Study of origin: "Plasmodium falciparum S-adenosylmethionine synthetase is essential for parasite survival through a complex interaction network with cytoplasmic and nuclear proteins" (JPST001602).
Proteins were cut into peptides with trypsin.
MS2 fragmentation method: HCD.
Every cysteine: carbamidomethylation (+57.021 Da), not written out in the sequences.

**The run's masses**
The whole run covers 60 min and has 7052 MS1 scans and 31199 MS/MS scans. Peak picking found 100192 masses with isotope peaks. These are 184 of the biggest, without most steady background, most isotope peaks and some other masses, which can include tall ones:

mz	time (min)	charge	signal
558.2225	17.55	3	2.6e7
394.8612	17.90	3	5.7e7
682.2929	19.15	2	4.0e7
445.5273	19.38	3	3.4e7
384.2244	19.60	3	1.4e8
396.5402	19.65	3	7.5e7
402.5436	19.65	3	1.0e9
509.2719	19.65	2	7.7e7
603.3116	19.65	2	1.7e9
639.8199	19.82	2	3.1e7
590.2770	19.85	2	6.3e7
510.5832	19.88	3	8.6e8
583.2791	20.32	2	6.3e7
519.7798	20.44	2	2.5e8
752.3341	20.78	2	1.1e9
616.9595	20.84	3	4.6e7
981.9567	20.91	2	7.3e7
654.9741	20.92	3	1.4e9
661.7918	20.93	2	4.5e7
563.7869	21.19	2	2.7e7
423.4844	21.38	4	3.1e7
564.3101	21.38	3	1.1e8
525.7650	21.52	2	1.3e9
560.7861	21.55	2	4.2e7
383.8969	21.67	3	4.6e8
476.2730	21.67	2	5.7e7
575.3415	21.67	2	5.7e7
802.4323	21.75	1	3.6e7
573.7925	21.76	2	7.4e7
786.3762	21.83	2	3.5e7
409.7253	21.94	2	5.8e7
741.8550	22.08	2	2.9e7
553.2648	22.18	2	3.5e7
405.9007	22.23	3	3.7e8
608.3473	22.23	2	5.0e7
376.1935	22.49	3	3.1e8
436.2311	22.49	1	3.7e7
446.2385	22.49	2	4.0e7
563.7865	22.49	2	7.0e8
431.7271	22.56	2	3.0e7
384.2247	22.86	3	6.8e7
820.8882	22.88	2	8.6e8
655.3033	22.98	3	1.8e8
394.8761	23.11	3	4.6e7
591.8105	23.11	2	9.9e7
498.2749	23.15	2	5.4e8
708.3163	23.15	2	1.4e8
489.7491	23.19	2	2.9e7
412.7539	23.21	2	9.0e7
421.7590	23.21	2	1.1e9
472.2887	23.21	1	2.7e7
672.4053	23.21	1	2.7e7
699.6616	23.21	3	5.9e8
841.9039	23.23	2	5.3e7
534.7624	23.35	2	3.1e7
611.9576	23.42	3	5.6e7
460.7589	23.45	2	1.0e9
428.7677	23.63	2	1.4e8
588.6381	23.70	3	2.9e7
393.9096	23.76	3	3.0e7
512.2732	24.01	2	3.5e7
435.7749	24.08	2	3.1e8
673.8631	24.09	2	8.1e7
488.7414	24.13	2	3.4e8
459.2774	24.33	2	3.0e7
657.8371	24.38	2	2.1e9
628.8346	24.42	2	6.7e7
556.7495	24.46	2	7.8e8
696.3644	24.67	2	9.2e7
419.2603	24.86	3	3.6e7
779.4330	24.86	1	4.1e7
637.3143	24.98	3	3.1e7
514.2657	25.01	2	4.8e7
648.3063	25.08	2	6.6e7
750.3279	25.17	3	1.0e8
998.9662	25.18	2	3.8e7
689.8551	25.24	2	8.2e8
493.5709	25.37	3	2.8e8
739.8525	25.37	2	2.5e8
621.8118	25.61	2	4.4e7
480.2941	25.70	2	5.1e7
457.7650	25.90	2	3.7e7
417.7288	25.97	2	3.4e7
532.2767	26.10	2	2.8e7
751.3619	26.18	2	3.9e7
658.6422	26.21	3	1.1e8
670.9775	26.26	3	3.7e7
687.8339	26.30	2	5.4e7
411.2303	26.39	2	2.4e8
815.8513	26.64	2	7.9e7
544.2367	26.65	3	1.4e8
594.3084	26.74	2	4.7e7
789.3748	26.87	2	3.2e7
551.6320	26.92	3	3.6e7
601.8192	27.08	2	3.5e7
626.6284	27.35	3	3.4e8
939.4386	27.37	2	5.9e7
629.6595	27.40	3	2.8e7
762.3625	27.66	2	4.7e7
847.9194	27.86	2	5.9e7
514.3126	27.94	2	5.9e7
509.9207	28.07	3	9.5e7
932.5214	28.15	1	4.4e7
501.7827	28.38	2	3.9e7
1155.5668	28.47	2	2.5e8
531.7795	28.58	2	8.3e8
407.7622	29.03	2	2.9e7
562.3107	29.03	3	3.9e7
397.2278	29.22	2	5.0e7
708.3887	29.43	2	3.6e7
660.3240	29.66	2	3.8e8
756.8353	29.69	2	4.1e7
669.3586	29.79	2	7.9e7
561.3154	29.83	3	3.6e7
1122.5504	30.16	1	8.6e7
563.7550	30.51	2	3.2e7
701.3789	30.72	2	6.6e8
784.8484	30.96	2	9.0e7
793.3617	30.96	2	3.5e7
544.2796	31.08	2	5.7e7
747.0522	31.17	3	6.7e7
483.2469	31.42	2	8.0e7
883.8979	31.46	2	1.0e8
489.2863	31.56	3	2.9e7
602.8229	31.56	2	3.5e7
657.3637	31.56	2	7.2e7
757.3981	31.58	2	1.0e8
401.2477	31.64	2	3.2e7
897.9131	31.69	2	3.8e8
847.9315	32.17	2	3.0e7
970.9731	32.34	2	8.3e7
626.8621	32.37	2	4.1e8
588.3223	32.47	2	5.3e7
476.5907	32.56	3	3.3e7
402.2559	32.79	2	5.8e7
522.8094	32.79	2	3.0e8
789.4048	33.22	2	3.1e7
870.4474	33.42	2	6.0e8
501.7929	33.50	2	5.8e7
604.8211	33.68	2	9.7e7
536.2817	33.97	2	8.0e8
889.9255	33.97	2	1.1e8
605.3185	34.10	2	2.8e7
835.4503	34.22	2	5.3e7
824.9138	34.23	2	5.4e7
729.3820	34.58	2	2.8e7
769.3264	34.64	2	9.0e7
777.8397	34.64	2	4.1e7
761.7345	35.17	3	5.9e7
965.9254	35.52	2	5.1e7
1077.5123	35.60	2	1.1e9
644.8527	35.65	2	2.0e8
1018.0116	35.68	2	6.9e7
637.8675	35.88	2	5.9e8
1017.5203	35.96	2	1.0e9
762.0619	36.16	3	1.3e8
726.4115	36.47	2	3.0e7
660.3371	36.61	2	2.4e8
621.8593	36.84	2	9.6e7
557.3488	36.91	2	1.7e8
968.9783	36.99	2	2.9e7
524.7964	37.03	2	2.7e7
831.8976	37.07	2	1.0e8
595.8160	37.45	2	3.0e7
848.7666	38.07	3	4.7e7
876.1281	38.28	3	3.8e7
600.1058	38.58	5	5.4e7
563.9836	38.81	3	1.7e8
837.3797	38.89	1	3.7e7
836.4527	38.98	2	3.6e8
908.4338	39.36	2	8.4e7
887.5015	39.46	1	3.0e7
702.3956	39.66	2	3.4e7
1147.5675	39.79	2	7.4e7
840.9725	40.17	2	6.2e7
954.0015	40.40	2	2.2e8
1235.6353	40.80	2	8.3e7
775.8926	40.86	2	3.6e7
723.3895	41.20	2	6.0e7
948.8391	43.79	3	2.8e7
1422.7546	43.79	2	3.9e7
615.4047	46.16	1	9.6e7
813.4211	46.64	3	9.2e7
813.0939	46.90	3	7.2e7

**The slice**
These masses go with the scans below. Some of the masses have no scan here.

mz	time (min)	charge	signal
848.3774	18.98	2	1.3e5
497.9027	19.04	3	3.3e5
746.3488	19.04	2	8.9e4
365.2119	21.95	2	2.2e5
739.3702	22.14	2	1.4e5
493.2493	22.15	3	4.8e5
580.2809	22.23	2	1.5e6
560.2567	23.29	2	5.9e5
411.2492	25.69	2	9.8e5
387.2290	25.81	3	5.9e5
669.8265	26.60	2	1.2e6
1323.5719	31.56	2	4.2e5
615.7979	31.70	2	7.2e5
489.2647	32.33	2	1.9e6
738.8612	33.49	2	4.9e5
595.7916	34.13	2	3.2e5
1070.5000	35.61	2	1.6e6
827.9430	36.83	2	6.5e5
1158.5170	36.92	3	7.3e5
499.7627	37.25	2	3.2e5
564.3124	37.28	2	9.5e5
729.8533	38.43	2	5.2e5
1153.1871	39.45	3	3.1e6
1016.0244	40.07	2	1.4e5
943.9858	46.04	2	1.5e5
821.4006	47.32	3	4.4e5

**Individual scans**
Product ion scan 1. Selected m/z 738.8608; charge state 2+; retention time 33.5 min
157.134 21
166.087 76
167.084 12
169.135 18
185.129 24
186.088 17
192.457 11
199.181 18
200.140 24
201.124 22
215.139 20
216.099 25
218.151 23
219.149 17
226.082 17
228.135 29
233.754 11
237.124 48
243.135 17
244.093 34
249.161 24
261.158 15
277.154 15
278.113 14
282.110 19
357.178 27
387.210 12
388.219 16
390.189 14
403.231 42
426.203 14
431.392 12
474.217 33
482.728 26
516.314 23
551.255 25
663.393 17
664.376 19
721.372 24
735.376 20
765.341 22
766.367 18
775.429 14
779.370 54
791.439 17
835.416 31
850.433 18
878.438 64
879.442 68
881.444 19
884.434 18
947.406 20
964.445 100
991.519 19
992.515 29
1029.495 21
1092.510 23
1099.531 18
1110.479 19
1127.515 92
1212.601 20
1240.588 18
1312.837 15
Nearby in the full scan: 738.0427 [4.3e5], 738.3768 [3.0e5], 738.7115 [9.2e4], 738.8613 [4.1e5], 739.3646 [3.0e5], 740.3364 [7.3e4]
Candidates: {"NELIHNNEYLAF": "99%"}
Ion assignments: 166.087 = y1 +F, 237.124 = y2 +A, 244.093 = b2 +NE, 357.178 = b3 +L, 964.445 = b8, 482.728 = b8^2, 1127.515 = b9 +Y, 1240.588 = b10 +L, 226.082 = b2-H2O, 474.217 = b8-NH3^2, 1110.479 = b9-NH3, 216.099 = a2, 1212.601 = a10

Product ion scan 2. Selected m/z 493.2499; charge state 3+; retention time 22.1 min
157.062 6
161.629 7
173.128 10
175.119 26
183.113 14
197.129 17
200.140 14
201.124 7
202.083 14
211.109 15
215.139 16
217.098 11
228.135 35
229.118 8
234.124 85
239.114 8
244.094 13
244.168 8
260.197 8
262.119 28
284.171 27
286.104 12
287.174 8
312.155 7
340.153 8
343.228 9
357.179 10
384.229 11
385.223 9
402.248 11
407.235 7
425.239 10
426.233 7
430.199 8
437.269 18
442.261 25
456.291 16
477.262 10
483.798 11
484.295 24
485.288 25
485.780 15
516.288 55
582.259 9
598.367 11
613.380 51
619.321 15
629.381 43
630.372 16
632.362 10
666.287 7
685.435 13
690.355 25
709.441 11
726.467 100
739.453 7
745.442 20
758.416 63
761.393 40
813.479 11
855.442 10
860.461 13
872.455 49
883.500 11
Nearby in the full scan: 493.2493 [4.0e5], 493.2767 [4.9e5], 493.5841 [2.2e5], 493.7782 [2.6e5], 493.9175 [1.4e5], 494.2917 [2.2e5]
Candidates: {"SGGIDSTVAAAYTHK": "90%"}
Ion assignments: 284.171 = y2 +HK, 385.223 = y3 +T, 619.321 = y5 +AY, 690.355 = y6 +A, 761.393 = y7 +A, 860.461 = y8 +V, 202.083 = b3 +SGG, 430.199 = b5 +ID

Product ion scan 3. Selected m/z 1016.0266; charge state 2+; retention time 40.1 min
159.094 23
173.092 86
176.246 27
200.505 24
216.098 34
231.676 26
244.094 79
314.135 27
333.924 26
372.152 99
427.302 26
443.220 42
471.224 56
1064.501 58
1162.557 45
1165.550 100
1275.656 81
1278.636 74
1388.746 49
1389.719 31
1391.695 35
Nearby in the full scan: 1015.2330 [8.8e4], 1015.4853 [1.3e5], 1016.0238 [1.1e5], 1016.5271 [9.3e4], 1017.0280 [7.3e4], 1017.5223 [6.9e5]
Candidates: {"NEAGVPMVNLLHNENIIPG": "75%"}
Ion assignments: 173.092 = y2 +PG, 244.094 = b2 +NE, 372.152 = b4 +AG, 471.224 = b5 +V, 1275.656 = b12, 1389.719 = b13 +N, 216.098 = a2

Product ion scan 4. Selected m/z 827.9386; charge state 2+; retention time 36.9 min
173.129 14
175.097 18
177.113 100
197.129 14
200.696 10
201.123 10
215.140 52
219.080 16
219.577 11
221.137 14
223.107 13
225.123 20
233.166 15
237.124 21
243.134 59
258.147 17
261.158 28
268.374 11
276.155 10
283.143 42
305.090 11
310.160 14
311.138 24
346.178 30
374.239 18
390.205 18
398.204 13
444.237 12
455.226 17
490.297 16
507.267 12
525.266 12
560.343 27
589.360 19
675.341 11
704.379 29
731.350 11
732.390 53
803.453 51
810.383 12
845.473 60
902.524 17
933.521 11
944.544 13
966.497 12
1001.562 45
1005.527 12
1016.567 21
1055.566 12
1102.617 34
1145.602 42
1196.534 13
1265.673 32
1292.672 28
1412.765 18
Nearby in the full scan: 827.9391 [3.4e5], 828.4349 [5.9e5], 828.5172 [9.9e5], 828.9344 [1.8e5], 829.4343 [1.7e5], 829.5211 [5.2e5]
Candidates: {"ELFYTGVIGDSVLNK": "99%"}
Ion assignments: 261.158 = y2 +NK, 374.239 = y3 +L, 560.343 = y5 +SV, 732.390 = y7 +GD, 845.473 = y8 +I, 944.544 = y9 +V, 1001.562 = y10 +G, 1102.617 = y11 +T, 1265.673 = y12 +Y, 1412.765 = y13 +F, 243.134 = b2 +EL, 390.205 = b3 +F, 225.123 = b2-H2O, 215.140 = a2, 258.147 = int TGV

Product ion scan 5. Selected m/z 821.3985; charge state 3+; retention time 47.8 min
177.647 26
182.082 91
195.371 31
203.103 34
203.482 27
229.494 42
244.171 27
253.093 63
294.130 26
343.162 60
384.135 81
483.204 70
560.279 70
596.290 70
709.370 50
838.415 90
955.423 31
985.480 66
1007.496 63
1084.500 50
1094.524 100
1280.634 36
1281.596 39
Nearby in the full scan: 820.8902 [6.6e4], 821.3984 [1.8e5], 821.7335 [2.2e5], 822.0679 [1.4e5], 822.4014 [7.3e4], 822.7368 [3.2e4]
Candidates: {"DHMVLLEFVTAAGITHGMDELY": "90%"}
Ion assignments: 182.082 = y1 +Y, 253.093 = b2 +DH, 384.135 = b3 +M, 483.204 = b4 +V, 596.290 = b5 +L, 709.370 = b6 +L, 838.415 = b7 +E, 985.480 = b8 +F, 1084.500 = b20^2

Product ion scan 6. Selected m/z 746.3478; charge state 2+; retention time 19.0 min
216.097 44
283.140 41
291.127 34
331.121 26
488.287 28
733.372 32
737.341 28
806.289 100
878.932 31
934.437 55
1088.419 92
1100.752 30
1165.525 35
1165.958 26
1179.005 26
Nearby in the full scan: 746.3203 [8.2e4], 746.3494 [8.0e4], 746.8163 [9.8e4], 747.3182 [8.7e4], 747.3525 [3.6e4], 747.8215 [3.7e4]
Candidates: {"TNDNINSNMNNIK": "90%"}
Ion assignments: 488.287 = y4, 733.372 = y6 +NM, 934.437 = y8 +NS, 216.097 = b2 +TN, 331.121 = b3 +D, 737.341 = precursor-H2O^2

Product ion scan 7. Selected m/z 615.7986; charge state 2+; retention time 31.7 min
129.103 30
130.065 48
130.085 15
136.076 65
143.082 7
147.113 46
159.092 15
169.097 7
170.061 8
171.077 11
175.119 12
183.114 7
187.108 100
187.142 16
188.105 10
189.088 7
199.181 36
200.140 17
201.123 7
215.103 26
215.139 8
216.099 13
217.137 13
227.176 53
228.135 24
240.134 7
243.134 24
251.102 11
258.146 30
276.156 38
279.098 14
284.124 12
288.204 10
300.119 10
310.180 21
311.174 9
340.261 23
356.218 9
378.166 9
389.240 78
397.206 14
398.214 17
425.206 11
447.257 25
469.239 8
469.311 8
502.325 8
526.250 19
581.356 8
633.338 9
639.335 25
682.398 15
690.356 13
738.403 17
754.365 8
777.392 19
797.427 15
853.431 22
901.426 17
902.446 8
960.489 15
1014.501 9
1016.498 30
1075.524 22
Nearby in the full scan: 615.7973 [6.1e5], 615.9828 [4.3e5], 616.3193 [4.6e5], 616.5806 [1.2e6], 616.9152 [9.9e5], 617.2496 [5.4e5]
Candidates: {"DVYDVLTDYK": "99%"}
Ion assignments: 147.113 = y1 +K, 310.180 = y2 +Y, 425.206 = y3 +D, 526.250 = y4 +T, 639.335 = y5 +L, 738.403 = y6 +V, 853.431 = y7 +D, 1016.498 = y8 +Y, 215.103 = b2 +DV, 378.166 = b3 +Y, 129.103 = y1-H2O, 130.085 = y1-NH3, 187.108 = a2, 136.076 = Y immonium
Likely also present: ESTIINLDYDTGHVLR (3+, m/z 615.98): 175.119 = y1, 288.204 = y2, 581.356 = y5, 682.398 = y6, 797.427 = y7, 960.489 = y8, 1075.524 = y9

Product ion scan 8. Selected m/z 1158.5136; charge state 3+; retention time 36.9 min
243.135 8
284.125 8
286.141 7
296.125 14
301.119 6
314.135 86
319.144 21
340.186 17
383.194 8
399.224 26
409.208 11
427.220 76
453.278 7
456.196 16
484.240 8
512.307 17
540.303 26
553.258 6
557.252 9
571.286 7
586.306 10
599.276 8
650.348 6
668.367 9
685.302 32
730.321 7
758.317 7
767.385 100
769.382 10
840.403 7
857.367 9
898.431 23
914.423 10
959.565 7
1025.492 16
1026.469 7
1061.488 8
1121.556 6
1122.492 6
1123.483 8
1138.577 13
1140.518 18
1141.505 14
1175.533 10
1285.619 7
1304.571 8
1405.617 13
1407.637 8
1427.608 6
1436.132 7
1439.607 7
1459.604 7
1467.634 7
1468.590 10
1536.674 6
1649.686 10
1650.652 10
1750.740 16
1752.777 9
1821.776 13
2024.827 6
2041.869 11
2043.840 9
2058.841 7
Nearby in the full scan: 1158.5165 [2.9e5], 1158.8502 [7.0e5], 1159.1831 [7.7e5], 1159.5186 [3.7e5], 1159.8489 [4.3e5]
Candidates: {"SPELIGAGDQGIM(ox)FGYATDETENYMPLTHHY": "99%"}
Ion assignments: 319.144 = y2 +HY, 456.196 = y3 +H, 557.252 = y4 +T, 767.385 = y6 +PL, 898.431 = y7 +M, 1061.488 = y8 +Y, 1175.533 = y9 +N, 1304.571 = y10 +E, 1405.617 = y11 +T, 1649.686 = y13 +DE, 1750.740 = y14 +T, 1821.776 = y15 +A, 2041.869 = y17 +GY, 1467.634 = y26^2, 314.135 = b3 +SPE, 427.220 = b4 +L, 540.303 = b5 +I, 668.367 = b7 +GA, 840.403 = b9 +GD, 1025.492 = b11 +QG, 1138.577 = b12 +I, 1285.619 = b13 +M(ox), 2024.827 = y17-NH3, 296.125 = b3-H2O, 409.208 = b4-H2O, 650.348 = b7-H2O, 1121.556 = b12-NH3, 286.141 = a3, 399.224 = a4, 512.307 = a5, 243.135 = int EL, 340.186 = int PEL

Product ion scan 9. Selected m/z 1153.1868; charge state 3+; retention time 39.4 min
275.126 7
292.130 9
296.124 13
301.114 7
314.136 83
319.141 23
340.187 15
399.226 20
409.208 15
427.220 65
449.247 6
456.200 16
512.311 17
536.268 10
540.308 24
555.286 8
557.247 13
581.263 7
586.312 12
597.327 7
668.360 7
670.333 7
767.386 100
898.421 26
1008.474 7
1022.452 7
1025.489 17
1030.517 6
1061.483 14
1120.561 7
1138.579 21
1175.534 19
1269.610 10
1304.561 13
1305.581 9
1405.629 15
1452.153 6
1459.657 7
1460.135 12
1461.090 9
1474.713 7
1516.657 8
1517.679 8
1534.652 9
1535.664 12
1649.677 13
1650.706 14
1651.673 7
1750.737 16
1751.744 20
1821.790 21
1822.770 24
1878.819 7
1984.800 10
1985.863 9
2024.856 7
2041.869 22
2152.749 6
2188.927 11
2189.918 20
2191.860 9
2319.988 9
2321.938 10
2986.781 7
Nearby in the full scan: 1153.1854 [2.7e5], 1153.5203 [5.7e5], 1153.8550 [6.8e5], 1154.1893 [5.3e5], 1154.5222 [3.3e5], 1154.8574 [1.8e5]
Relative to scan 8, this peptide measures about 15.98 Da lighter. Shared peaks include that scan's y8, y9, y10, y11, y13, y14, y15 and y17. Shifted by that mass: that scan's b13 to 1269.610.
Candidates: {"SPELIGAGDQGIMFGYATDETENYMPLTHHY": "99%"}
Ion assignments: 319.141 = y2 +HY, 456.200 = y3 +H, 557.247 = y4 +T, 670.333 = y5 +L, 767.386 = y6 +P, 898.421 = y7 +M, 1061.483 = y8 +Y, 1175.534 = y9 +N, 1304.561 = y10 +E, 1405.629 = y11 +T, 1534.652 = y12 +E, 1649.677 = y13 +D, 1750.737 = y14 +T, 1821.790 = y15 +A, 2041.869 = y17 +GY, 2188.927 = y18 +F, 2319.988 = y19 +M, 314.136 = b3 +SPE, 427.220 = b4 +L, 540.308 = b5 +I, 597.327 = b6 +G, 668.360 = b7 +A, 1025.489 = b11, 1138.579 = b12 +I, 1269.610 = b13 +M, 1516.657 = y12-H2O, 2024.856 = y17-NH3, 296.124 = b3-H2O, 409.208 = b4-H2O, 1008.474 = b11-NH3, 1120.561 = b12-H2O, 399.226 = a4, 512.311 = a5, 275.126 = int HH, 292.130 = int GYA, 301.114 = int GDQ, 340.187 = int PEL, 586.312 = int PLTHH, 1535.664 = y12 isotope, 1751.744 = y14 isotope, 2189.918 = y18 isotope

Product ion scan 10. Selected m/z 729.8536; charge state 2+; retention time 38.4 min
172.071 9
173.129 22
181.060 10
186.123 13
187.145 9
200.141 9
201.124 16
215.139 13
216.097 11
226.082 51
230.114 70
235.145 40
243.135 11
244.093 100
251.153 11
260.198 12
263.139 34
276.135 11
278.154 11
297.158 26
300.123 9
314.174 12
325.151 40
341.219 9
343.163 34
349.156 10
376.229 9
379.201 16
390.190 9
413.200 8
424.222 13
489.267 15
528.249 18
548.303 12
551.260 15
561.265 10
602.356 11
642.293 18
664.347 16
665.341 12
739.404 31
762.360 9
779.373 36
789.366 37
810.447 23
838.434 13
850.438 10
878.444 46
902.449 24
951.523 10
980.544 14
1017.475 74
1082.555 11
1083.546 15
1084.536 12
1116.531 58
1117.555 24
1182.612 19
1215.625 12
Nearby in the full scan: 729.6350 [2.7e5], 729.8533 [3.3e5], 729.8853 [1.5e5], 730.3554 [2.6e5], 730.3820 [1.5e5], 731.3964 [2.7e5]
Candidates: {"ENVVDIFNSYMK": "99%"}
Ion assignments: 278.154 = y2 +MK, 528.249 = y4 +SY, 642.293 = y5 +N, 789.366 = y6 +F, 902.449 = y7 +I, 1017.475 = y8 +D, 1116.531 = y9 +V, 1215.625 = y10 +V, 665.341 = y11^2 +N, 244.093 = b2 +EN, 343.163 = b3 +V, 226.082 = b2-H2O, 325.151 = b3-H2O, 424.222 = b4-H2O, 216.097 = a2, 314.174 = int VVD

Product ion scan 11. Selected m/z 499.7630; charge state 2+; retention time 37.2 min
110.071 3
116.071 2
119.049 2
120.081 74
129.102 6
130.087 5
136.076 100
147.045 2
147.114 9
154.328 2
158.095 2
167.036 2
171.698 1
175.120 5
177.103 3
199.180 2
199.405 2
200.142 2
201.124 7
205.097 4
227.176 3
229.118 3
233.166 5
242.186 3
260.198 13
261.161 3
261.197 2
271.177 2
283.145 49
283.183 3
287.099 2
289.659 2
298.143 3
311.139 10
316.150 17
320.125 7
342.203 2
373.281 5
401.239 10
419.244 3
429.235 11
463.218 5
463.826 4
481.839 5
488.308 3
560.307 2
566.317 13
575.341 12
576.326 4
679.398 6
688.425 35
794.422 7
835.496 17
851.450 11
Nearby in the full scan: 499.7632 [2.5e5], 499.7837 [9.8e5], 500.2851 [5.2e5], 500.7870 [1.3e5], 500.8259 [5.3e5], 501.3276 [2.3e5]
Candidates: {"FGDIFMLR": "99%"}
Ion assignments: 175.120 = y1 +R, 419.244 = y3 +ML, 566.317 = y4 +F, 679.398 = y5 +I, 794.422 = y6 +D, 851.450 = y7 +G, 205.097 = b2 +FG, 320.125 = b3 +D, 158.095 = y1-NH3, 271.177 = y2-NH3, 177.103 = a2, 120.081 = F immonium
Likely also present: YFLSDILK (2+, m/z 499.78): 147.114 = y1, 260.198 = y2, 311.139 = b2, 373.281 = y3, 488.308 = y4, 575.341 = y5, 688.425 = y6, 835.496 = y7

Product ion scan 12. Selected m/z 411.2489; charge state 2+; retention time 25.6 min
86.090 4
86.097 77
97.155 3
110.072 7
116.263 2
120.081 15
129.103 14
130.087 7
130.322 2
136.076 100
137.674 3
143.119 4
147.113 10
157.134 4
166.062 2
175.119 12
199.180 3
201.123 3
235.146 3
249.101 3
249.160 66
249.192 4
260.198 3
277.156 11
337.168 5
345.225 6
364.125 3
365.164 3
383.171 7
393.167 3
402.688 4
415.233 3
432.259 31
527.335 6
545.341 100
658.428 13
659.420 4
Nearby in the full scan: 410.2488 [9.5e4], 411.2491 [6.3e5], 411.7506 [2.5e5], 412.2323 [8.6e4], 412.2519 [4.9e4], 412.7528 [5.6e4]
Candidates: {"YIISGIR": "98%"}
Ion assignments: 175.119 = y1 +R, 345.225 = y3 +GI, 432.259 = y4 +S, 545.341 = y5 +I, 658.428 = y6 +I, 277.156 = b2 +YI, 415.233 = y4-NH3, 527.335 = y5-H2O, 249.160 = a2, 201.123 = int IS, 86.097 = L/I immonium, 136.076 = Y immonium

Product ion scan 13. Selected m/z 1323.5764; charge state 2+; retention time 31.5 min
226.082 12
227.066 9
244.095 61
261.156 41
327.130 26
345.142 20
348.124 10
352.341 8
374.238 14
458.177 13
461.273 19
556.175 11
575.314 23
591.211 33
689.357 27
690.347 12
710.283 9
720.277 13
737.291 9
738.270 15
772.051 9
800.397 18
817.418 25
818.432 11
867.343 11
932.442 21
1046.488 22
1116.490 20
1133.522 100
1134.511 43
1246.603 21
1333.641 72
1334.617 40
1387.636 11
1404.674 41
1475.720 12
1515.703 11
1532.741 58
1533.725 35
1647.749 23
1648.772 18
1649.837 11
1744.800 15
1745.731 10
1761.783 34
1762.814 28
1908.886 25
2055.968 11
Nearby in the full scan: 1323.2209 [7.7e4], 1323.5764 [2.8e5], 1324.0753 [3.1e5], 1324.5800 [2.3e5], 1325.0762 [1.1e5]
Candidates: {"NETMDFFNDGAASISNDQNNSINK": "98%"}
Ion assignments: 261.156 = y2 +NK, 374.238 = y3 +I, 461.273 = y4 +S, 575.314 = y5 +N, 689.357 = y6 +N, 817.418 = y7 +Q, 932.442 = y8 +D, 1046.488 = y9 +N, 1133.522 = y10 +S, 1246.603 = y11 +I, 1333.641 = y12 +S, 1404.674 = y13 +A, 1475.720 = y14 +A, 1532.741 = y15 +G, 1647.749 = y16 +D, 1761.783 = y17 +N, 1908.886 = y18 +F, 2055.968 = y19 +F, 244.095 = b2 +NE, 345.142 = b3 +T, 591.211 = b5 +MD, 738.270 = b6 +F, 800.397 = y7-NH3, 1116.490 = y10-NH3, 1387.636 = y13-NH3, 1515.703 = y15-NH3, 1744.800 = y17-NH3, 226.082 = b2-H2O, 227.066 = b2-NH3, 327.130 = b3-H2O, 458.177 = b4-H2O, 720.277 = b6-H2O, 867.343 = b7-H2O, 710.283 = a6, 348.124 = int TMD

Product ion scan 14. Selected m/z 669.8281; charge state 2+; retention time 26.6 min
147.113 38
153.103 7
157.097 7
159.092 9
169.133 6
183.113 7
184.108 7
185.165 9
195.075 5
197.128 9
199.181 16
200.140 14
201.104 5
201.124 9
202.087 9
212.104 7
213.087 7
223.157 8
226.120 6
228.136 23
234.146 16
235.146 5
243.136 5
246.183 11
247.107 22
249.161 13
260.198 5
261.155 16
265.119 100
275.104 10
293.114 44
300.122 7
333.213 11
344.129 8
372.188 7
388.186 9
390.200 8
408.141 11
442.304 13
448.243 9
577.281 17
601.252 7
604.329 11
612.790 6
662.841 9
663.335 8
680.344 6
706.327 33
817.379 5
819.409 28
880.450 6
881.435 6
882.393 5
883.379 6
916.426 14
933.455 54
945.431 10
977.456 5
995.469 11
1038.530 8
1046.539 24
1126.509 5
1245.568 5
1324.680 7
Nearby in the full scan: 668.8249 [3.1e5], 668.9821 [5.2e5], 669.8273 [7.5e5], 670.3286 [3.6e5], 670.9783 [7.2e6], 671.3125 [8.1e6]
Candidates: {"EYINLEEDVSK": "99%"}
Ion assignments: 147.113 = y1 +K, 234.146 = y2 +S, 333.213 = y3 +V, 448.243 = y4 +D, 577.281 = y5 +E, 706.327 = y6 +E, 819.409 = y7 +L, 933.455 = y8 +N, 1046.539 = y9 +I, 293.114 = b2 +EY, 916.426 = y8-NH3, 275.104 = b2-H2O, 388.186 = b3-H2O, 265.119 = a2, 200.140 = int IN-CO, 228.136 = int IN, 243.136 = int LE

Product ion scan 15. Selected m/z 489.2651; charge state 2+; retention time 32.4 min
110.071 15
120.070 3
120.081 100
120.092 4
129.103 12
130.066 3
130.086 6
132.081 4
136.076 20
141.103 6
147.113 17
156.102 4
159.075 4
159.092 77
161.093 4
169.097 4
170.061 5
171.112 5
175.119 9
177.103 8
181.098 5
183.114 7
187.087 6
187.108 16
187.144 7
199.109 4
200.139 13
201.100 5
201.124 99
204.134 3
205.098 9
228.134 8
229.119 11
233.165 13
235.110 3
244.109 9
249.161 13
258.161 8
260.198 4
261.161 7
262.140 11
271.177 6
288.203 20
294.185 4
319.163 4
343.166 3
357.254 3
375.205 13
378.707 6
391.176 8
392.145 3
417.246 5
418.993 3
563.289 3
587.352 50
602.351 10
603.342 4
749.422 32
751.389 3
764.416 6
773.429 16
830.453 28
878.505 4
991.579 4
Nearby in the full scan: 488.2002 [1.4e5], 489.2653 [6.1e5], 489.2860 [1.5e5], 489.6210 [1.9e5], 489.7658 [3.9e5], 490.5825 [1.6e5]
Candidates: {"FGWVAEIR": "99%"}
Ion assignments: 175.119 = y1 +R, 288.203 = y2 +I, 417.246 = y3 +E, 587.352 = y5 +VA, 773.429 = y6 +W, 830.453 = y7 +G, 205.098 = b2 +FG, 391.176 = b3 +W, 271.177 = y2-NH3, 378.707 = y6-NH3^2, 187.087 = b2-H2O, 177.103 = a2, 171.112 = int VA, 244.109 = int GW, 120.081 = F immonium, 159.092 = W immonium

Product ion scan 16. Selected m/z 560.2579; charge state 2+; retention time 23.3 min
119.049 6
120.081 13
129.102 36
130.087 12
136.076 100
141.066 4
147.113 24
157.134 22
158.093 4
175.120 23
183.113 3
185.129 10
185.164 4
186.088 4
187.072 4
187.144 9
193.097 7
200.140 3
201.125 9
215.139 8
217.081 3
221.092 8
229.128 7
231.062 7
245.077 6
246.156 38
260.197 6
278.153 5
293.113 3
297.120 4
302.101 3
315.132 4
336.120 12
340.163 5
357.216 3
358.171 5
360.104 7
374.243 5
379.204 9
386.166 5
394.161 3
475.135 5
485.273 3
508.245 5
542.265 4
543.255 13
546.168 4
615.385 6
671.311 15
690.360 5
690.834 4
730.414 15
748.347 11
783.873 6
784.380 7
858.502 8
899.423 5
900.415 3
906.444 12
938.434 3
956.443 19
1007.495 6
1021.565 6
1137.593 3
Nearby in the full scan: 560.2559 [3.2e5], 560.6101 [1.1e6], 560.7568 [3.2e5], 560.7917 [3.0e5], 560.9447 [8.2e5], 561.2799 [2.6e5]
Candidates: {"YGDIYETMK": "99%"}
Ion assignments: 147.113 = y1 +K, 278.153 = y2 +M, 379.204 = y3 +T, 508.245 = y4 +E, 671.311 = y5 +Y, 784.380 = y6 +I, 899.423 = y7 +D, 956.443 = y8 +G, 221.092 = b2 +YG, 336.120 = b3 +D, 129.102 = y1-H2O, 130.087 = y1-NH3, 938.434 = y8-H2O, 193.097 = a2, 394.161 = int YET, 136.076 = Y immonium

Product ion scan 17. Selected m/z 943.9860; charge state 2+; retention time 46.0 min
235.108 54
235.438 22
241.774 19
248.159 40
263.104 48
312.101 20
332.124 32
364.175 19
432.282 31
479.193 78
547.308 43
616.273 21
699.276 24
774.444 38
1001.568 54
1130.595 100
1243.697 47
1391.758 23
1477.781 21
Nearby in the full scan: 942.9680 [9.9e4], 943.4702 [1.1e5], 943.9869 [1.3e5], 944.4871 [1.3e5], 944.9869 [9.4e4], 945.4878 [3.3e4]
Candidates: {"FDFSFIENINIDAITK": "99%"}
Ion assignments: 248.159 = y2 +TK, 432.282 = y4 +AI, 547.308 = y5 +D, 774.444 = y7 +NI, 1001.568 = y9 +NI, 1130.595 = y10 +E, 1243.697 = y11 +I, 1477.781 = y13 +SF, 263.104 = b2 +FD, 479.193 = b4-H2O, 235.108 = a2

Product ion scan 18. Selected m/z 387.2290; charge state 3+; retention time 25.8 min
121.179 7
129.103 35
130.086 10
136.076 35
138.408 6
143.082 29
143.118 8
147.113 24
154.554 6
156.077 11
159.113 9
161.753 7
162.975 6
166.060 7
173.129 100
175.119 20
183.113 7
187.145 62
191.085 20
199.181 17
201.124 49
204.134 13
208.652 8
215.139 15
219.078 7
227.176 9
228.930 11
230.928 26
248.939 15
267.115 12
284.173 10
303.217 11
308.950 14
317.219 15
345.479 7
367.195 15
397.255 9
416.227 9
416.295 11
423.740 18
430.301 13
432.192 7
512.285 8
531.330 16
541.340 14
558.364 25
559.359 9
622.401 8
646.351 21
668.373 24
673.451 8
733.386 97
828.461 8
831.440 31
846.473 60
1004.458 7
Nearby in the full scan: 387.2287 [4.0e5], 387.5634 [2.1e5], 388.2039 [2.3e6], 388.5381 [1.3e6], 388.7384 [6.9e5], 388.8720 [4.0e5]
Candidates: {"ISLLSDDIKR": "99%"}
Ion assignments: 175.119 = y1 +R, 303.217 = y2 +K, 416.295 = y3 +I, 208.652 = y3^2, 531.330 = y4 +D, 646.351 = y5 +D, 733.386 = y6 +S, 367.195 = y6^2, 846.473 = y7 +L, 423.740 = y7^2, 201.124 = b2 +IS, 828.461 = y7-H2O, 183.113 = b2-H2O, 173.129 = a2, 199.181 = int LL-CO, 227.176 = int LL

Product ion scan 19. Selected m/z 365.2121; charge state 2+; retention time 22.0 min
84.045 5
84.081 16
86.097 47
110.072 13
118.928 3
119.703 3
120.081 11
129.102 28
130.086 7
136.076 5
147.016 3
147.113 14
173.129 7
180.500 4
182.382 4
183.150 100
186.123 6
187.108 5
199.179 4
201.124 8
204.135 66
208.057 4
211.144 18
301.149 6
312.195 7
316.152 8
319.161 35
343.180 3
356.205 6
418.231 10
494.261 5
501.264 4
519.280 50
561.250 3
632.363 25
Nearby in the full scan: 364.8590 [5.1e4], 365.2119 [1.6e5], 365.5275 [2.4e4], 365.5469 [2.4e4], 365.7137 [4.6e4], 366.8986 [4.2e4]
Candidates: {"PITVDGK": "99%"}
Ion assignments: 147.113 = y1 +K, 204.135 = y2 +G, 319.161 = y3 +D, 418.231 = y4 +V, 519.280 = y5 +T, 632.363 = y6 +I, 211.144 = b2 +PI, 312.195 = b3 +T, 129.102 = y1-H2O, 130.086 = y1-NH3, 186.123 = y2-H2O, 187.108 = y2-NH3, 301.149 = y3-H2O, 501.264 = y5-H2O, 183.150 = a2, 356.205 = precursor-H2O^2, 173.129 = int TV-CO, 201.124 = int TV, 316.152 = int TVD, 84.081 = K-NH3 immonium, 86.097 = L/I immonium

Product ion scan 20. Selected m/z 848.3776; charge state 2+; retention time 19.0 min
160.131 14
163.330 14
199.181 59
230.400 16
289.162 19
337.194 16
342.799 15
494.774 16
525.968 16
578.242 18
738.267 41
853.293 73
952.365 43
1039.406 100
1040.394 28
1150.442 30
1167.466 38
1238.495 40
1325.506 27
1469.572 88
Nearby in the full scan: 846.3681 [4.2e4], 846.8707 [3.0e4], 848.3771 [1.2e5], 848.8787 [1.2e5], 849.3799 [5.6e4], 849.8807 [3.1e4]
Candidates: {"ILGSSAQSVDCCENR": "99%"}
Ion assignments: 289.162 = y2 +NR, 578.242 = y4 +CE, 738.267 = y5 +C, 853.293 = y6 +D, 952.365 = y7 +V, 1039.406 = y8 +S, 1167.466 = y9 +Q, 1238.495 = y10 +A, 1325.506 = y11 +S, 1469.572 = y13 +GS, 1150.442 = y9-NH3, 199.181 = a2

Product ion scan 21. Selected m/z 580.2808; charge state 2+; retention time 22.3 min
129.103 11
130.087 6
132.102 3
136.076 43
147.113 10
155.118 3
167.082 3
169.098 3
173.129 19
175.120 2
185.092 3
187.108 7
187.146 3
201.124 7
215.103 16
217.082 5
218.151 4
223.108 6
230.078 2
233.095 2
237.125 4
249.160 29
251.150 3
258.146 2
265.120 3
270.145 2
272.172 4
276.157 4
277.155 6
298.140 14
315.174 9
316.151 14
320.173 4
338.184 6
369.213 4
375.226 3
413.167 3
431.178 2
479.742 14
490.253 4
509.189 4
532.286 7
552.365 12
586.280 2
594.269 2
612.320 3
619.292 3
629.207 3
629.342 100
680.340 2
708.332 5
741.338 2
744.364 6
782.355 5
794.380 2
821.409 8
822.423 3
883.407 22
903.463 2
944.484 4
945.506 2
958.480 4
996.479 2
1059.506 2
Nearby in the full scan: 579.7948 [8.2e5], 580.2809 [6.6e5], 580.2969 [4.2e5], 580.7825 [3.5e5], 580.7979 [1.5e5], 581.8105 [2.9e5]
Candidates: {"YITYEDVEK": "99%"}
Ion assignments: 147.113 = y1 +K, 276.157 = y2 +E, 375.226 = y3 +V, 490.253 = y4 +D, 619.292 = y5 +E, 782.355 = y6 +Y, 883.407 = y7 +T, 996.479 = y8 +I, 277.155 = b2 +YI, 129.103 = y1-H2O, 130.087 = y1-NH3, 258.146 = y2-H2O, 249.160 = a2, 509.189 = int TYED, 136.076 = Y immonium
Likely also present: VDTVDPPYPR (2+, m/z 579.80): 175.120 = y1, 215.103 = b2, 272.172 = y2, 316.151 = b3, 532.286 = y4, 629.342 = y5, 944.484 = y8, 1059.506 = y9

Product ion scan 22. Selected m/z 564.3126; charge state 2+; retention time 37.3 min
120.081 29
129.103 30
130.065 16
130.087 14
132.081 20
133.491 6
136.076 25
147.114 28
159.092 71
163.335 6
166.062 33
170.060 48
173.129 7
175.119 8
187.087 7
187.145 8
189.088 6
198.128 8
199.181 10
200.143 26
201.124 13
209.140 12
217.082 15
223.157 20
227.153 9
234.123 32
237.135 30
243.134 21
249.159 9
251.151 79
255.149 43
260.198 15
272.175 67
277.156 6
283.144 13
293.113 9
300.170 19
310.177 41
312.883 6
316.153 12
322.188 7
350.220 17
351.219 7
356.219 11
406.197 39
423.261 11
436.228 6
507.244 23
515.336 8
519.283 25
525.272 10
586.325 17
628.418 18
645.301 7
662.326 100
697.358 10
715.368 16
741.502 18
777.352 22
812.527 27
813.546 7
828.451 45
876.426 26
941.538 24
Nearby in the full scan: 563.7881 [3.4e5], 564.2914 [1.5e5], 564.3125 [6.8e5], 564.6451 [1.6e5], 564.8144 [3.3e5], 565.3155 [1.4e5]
Candidates: {"WLIEYIYK": "99%"}
Ion assignments: 147.114 = y1 +K, 310.177 = y2 +Y, 423.261 = y3 +I, 586.325 = y4 +Y, 715.368 = y5 +E, 828.451 = y6 +I, 941.538 = y7 +L, 300.170 = b2 +WL, 129.103 = y1-H2O, 130.087 = y1-NH3, 697.358 = y5-H2O, 272.175 = a2, 356.219 = int LIE, 406.197 = int IEY, 519.283 = int LIEY, 136.076 = Y immonium, 159.092 = W immonium
Likely also present: LHVDPENFR (2+, m/z 563.79): 175.119 = y1, 251.151 = b2, 322.188 = y2, 350.220 = b3, 436.228 = y3, 662.326 = y5, 777.352 = y6, 876.426 = y7

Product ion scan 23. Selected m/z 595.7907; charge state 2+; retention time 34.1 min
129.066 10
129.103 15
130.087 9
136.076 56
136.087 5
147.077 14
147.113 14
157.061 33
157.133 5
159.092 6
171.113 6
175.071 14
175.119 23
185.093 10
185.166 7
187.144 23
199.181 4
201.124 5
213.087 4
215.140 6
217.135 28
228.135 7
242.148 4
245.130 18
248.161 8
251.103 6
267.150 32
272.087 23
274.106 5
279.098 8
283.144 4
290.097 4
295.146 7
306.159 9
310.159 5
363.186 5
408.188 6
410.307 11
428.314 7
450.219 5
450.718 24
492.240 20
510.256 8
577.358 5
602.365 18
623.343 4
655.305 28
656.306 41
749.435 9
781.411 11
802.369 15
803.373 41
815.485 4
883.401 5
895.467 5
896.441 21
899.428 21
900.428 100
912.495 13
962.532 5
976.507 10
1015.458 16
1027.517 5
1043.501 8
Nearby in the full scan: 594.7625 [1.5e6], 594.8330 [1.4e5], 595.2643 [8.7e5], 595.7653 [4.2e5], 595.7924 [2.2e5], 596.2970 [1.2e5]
Candidates: {"FFDGTLFDTK": "99%"}
Ion assignments: 147.113 = y1 +K, 248.161 = y2 +T, 363.186 = y3 +D, 510.256 = y4 +F, 623.343 = y5 +L, 781.411 = y7 +GT, 896.441 = y8 +D, 1043.501 = y9 +F, 295.146 = b2 +FF, 129.103 = y1-H2O, 130.087 = y1-NH3, 492.240 = y4-H2O, 267.150 = a2
Likely also present: SSDPFYWMR (2+, m/z 594.76): 175.071 = b2, 175.119 = y1, 290.097 = b3, 306.159 = y2, 655.305 = y4, 802.369 = y5, 899.428 = y6

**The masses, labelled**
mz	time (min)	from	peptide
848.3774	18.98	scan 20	ILGSSAQSVDCCENR
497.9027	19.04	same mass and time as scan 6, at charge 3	TNDNINSNMNNIK
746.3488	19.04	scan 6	TNDNINSNMNNIK
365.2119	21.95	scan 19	PITVDGK
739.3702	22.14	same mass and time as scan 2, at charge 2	SGGIDSTVAAAYTHK
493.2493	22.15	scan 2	SGGIDSTVAAAYTHK
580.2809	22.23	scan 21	YITYEDVEK
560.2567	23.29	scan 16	YGDIYETMK
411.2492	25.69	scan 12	YIISGIR
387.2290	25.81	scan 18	ISLLSDDIKR
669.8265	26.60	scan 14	EYINLEEDVSK
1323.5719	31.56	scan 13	NETMDFFNDGAASISNDQNNSINK
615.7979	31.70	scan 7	DVYDVLTDYK
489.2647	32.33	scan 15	FGWVAEIR
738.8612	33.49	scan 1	NELIHNNEYLAF
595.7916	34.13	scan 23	FFDGTLFDTK
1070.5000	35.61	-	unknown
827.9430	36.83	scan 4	ELFYTGVIGDSVLNK
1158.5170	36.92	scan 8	SPELIGAGDQGIM(ox)FGYATDETENYMPLTHHY
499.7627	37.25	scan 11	FGDIFMLR
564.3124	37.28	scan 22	WLIEYIYK
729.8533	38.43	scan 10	ENVVDIFNSYMK
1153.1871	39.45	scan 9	SPELIGAGDQGIMFGYATDETENYMPLTHHY
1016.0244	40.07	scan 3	NEAGVPMVNLLHNENIIPG (uncertain)
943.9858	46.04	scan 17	FDFSFIENINIDAITK
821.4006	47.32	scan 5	DHMVLLEFVTAAGITHGMDELY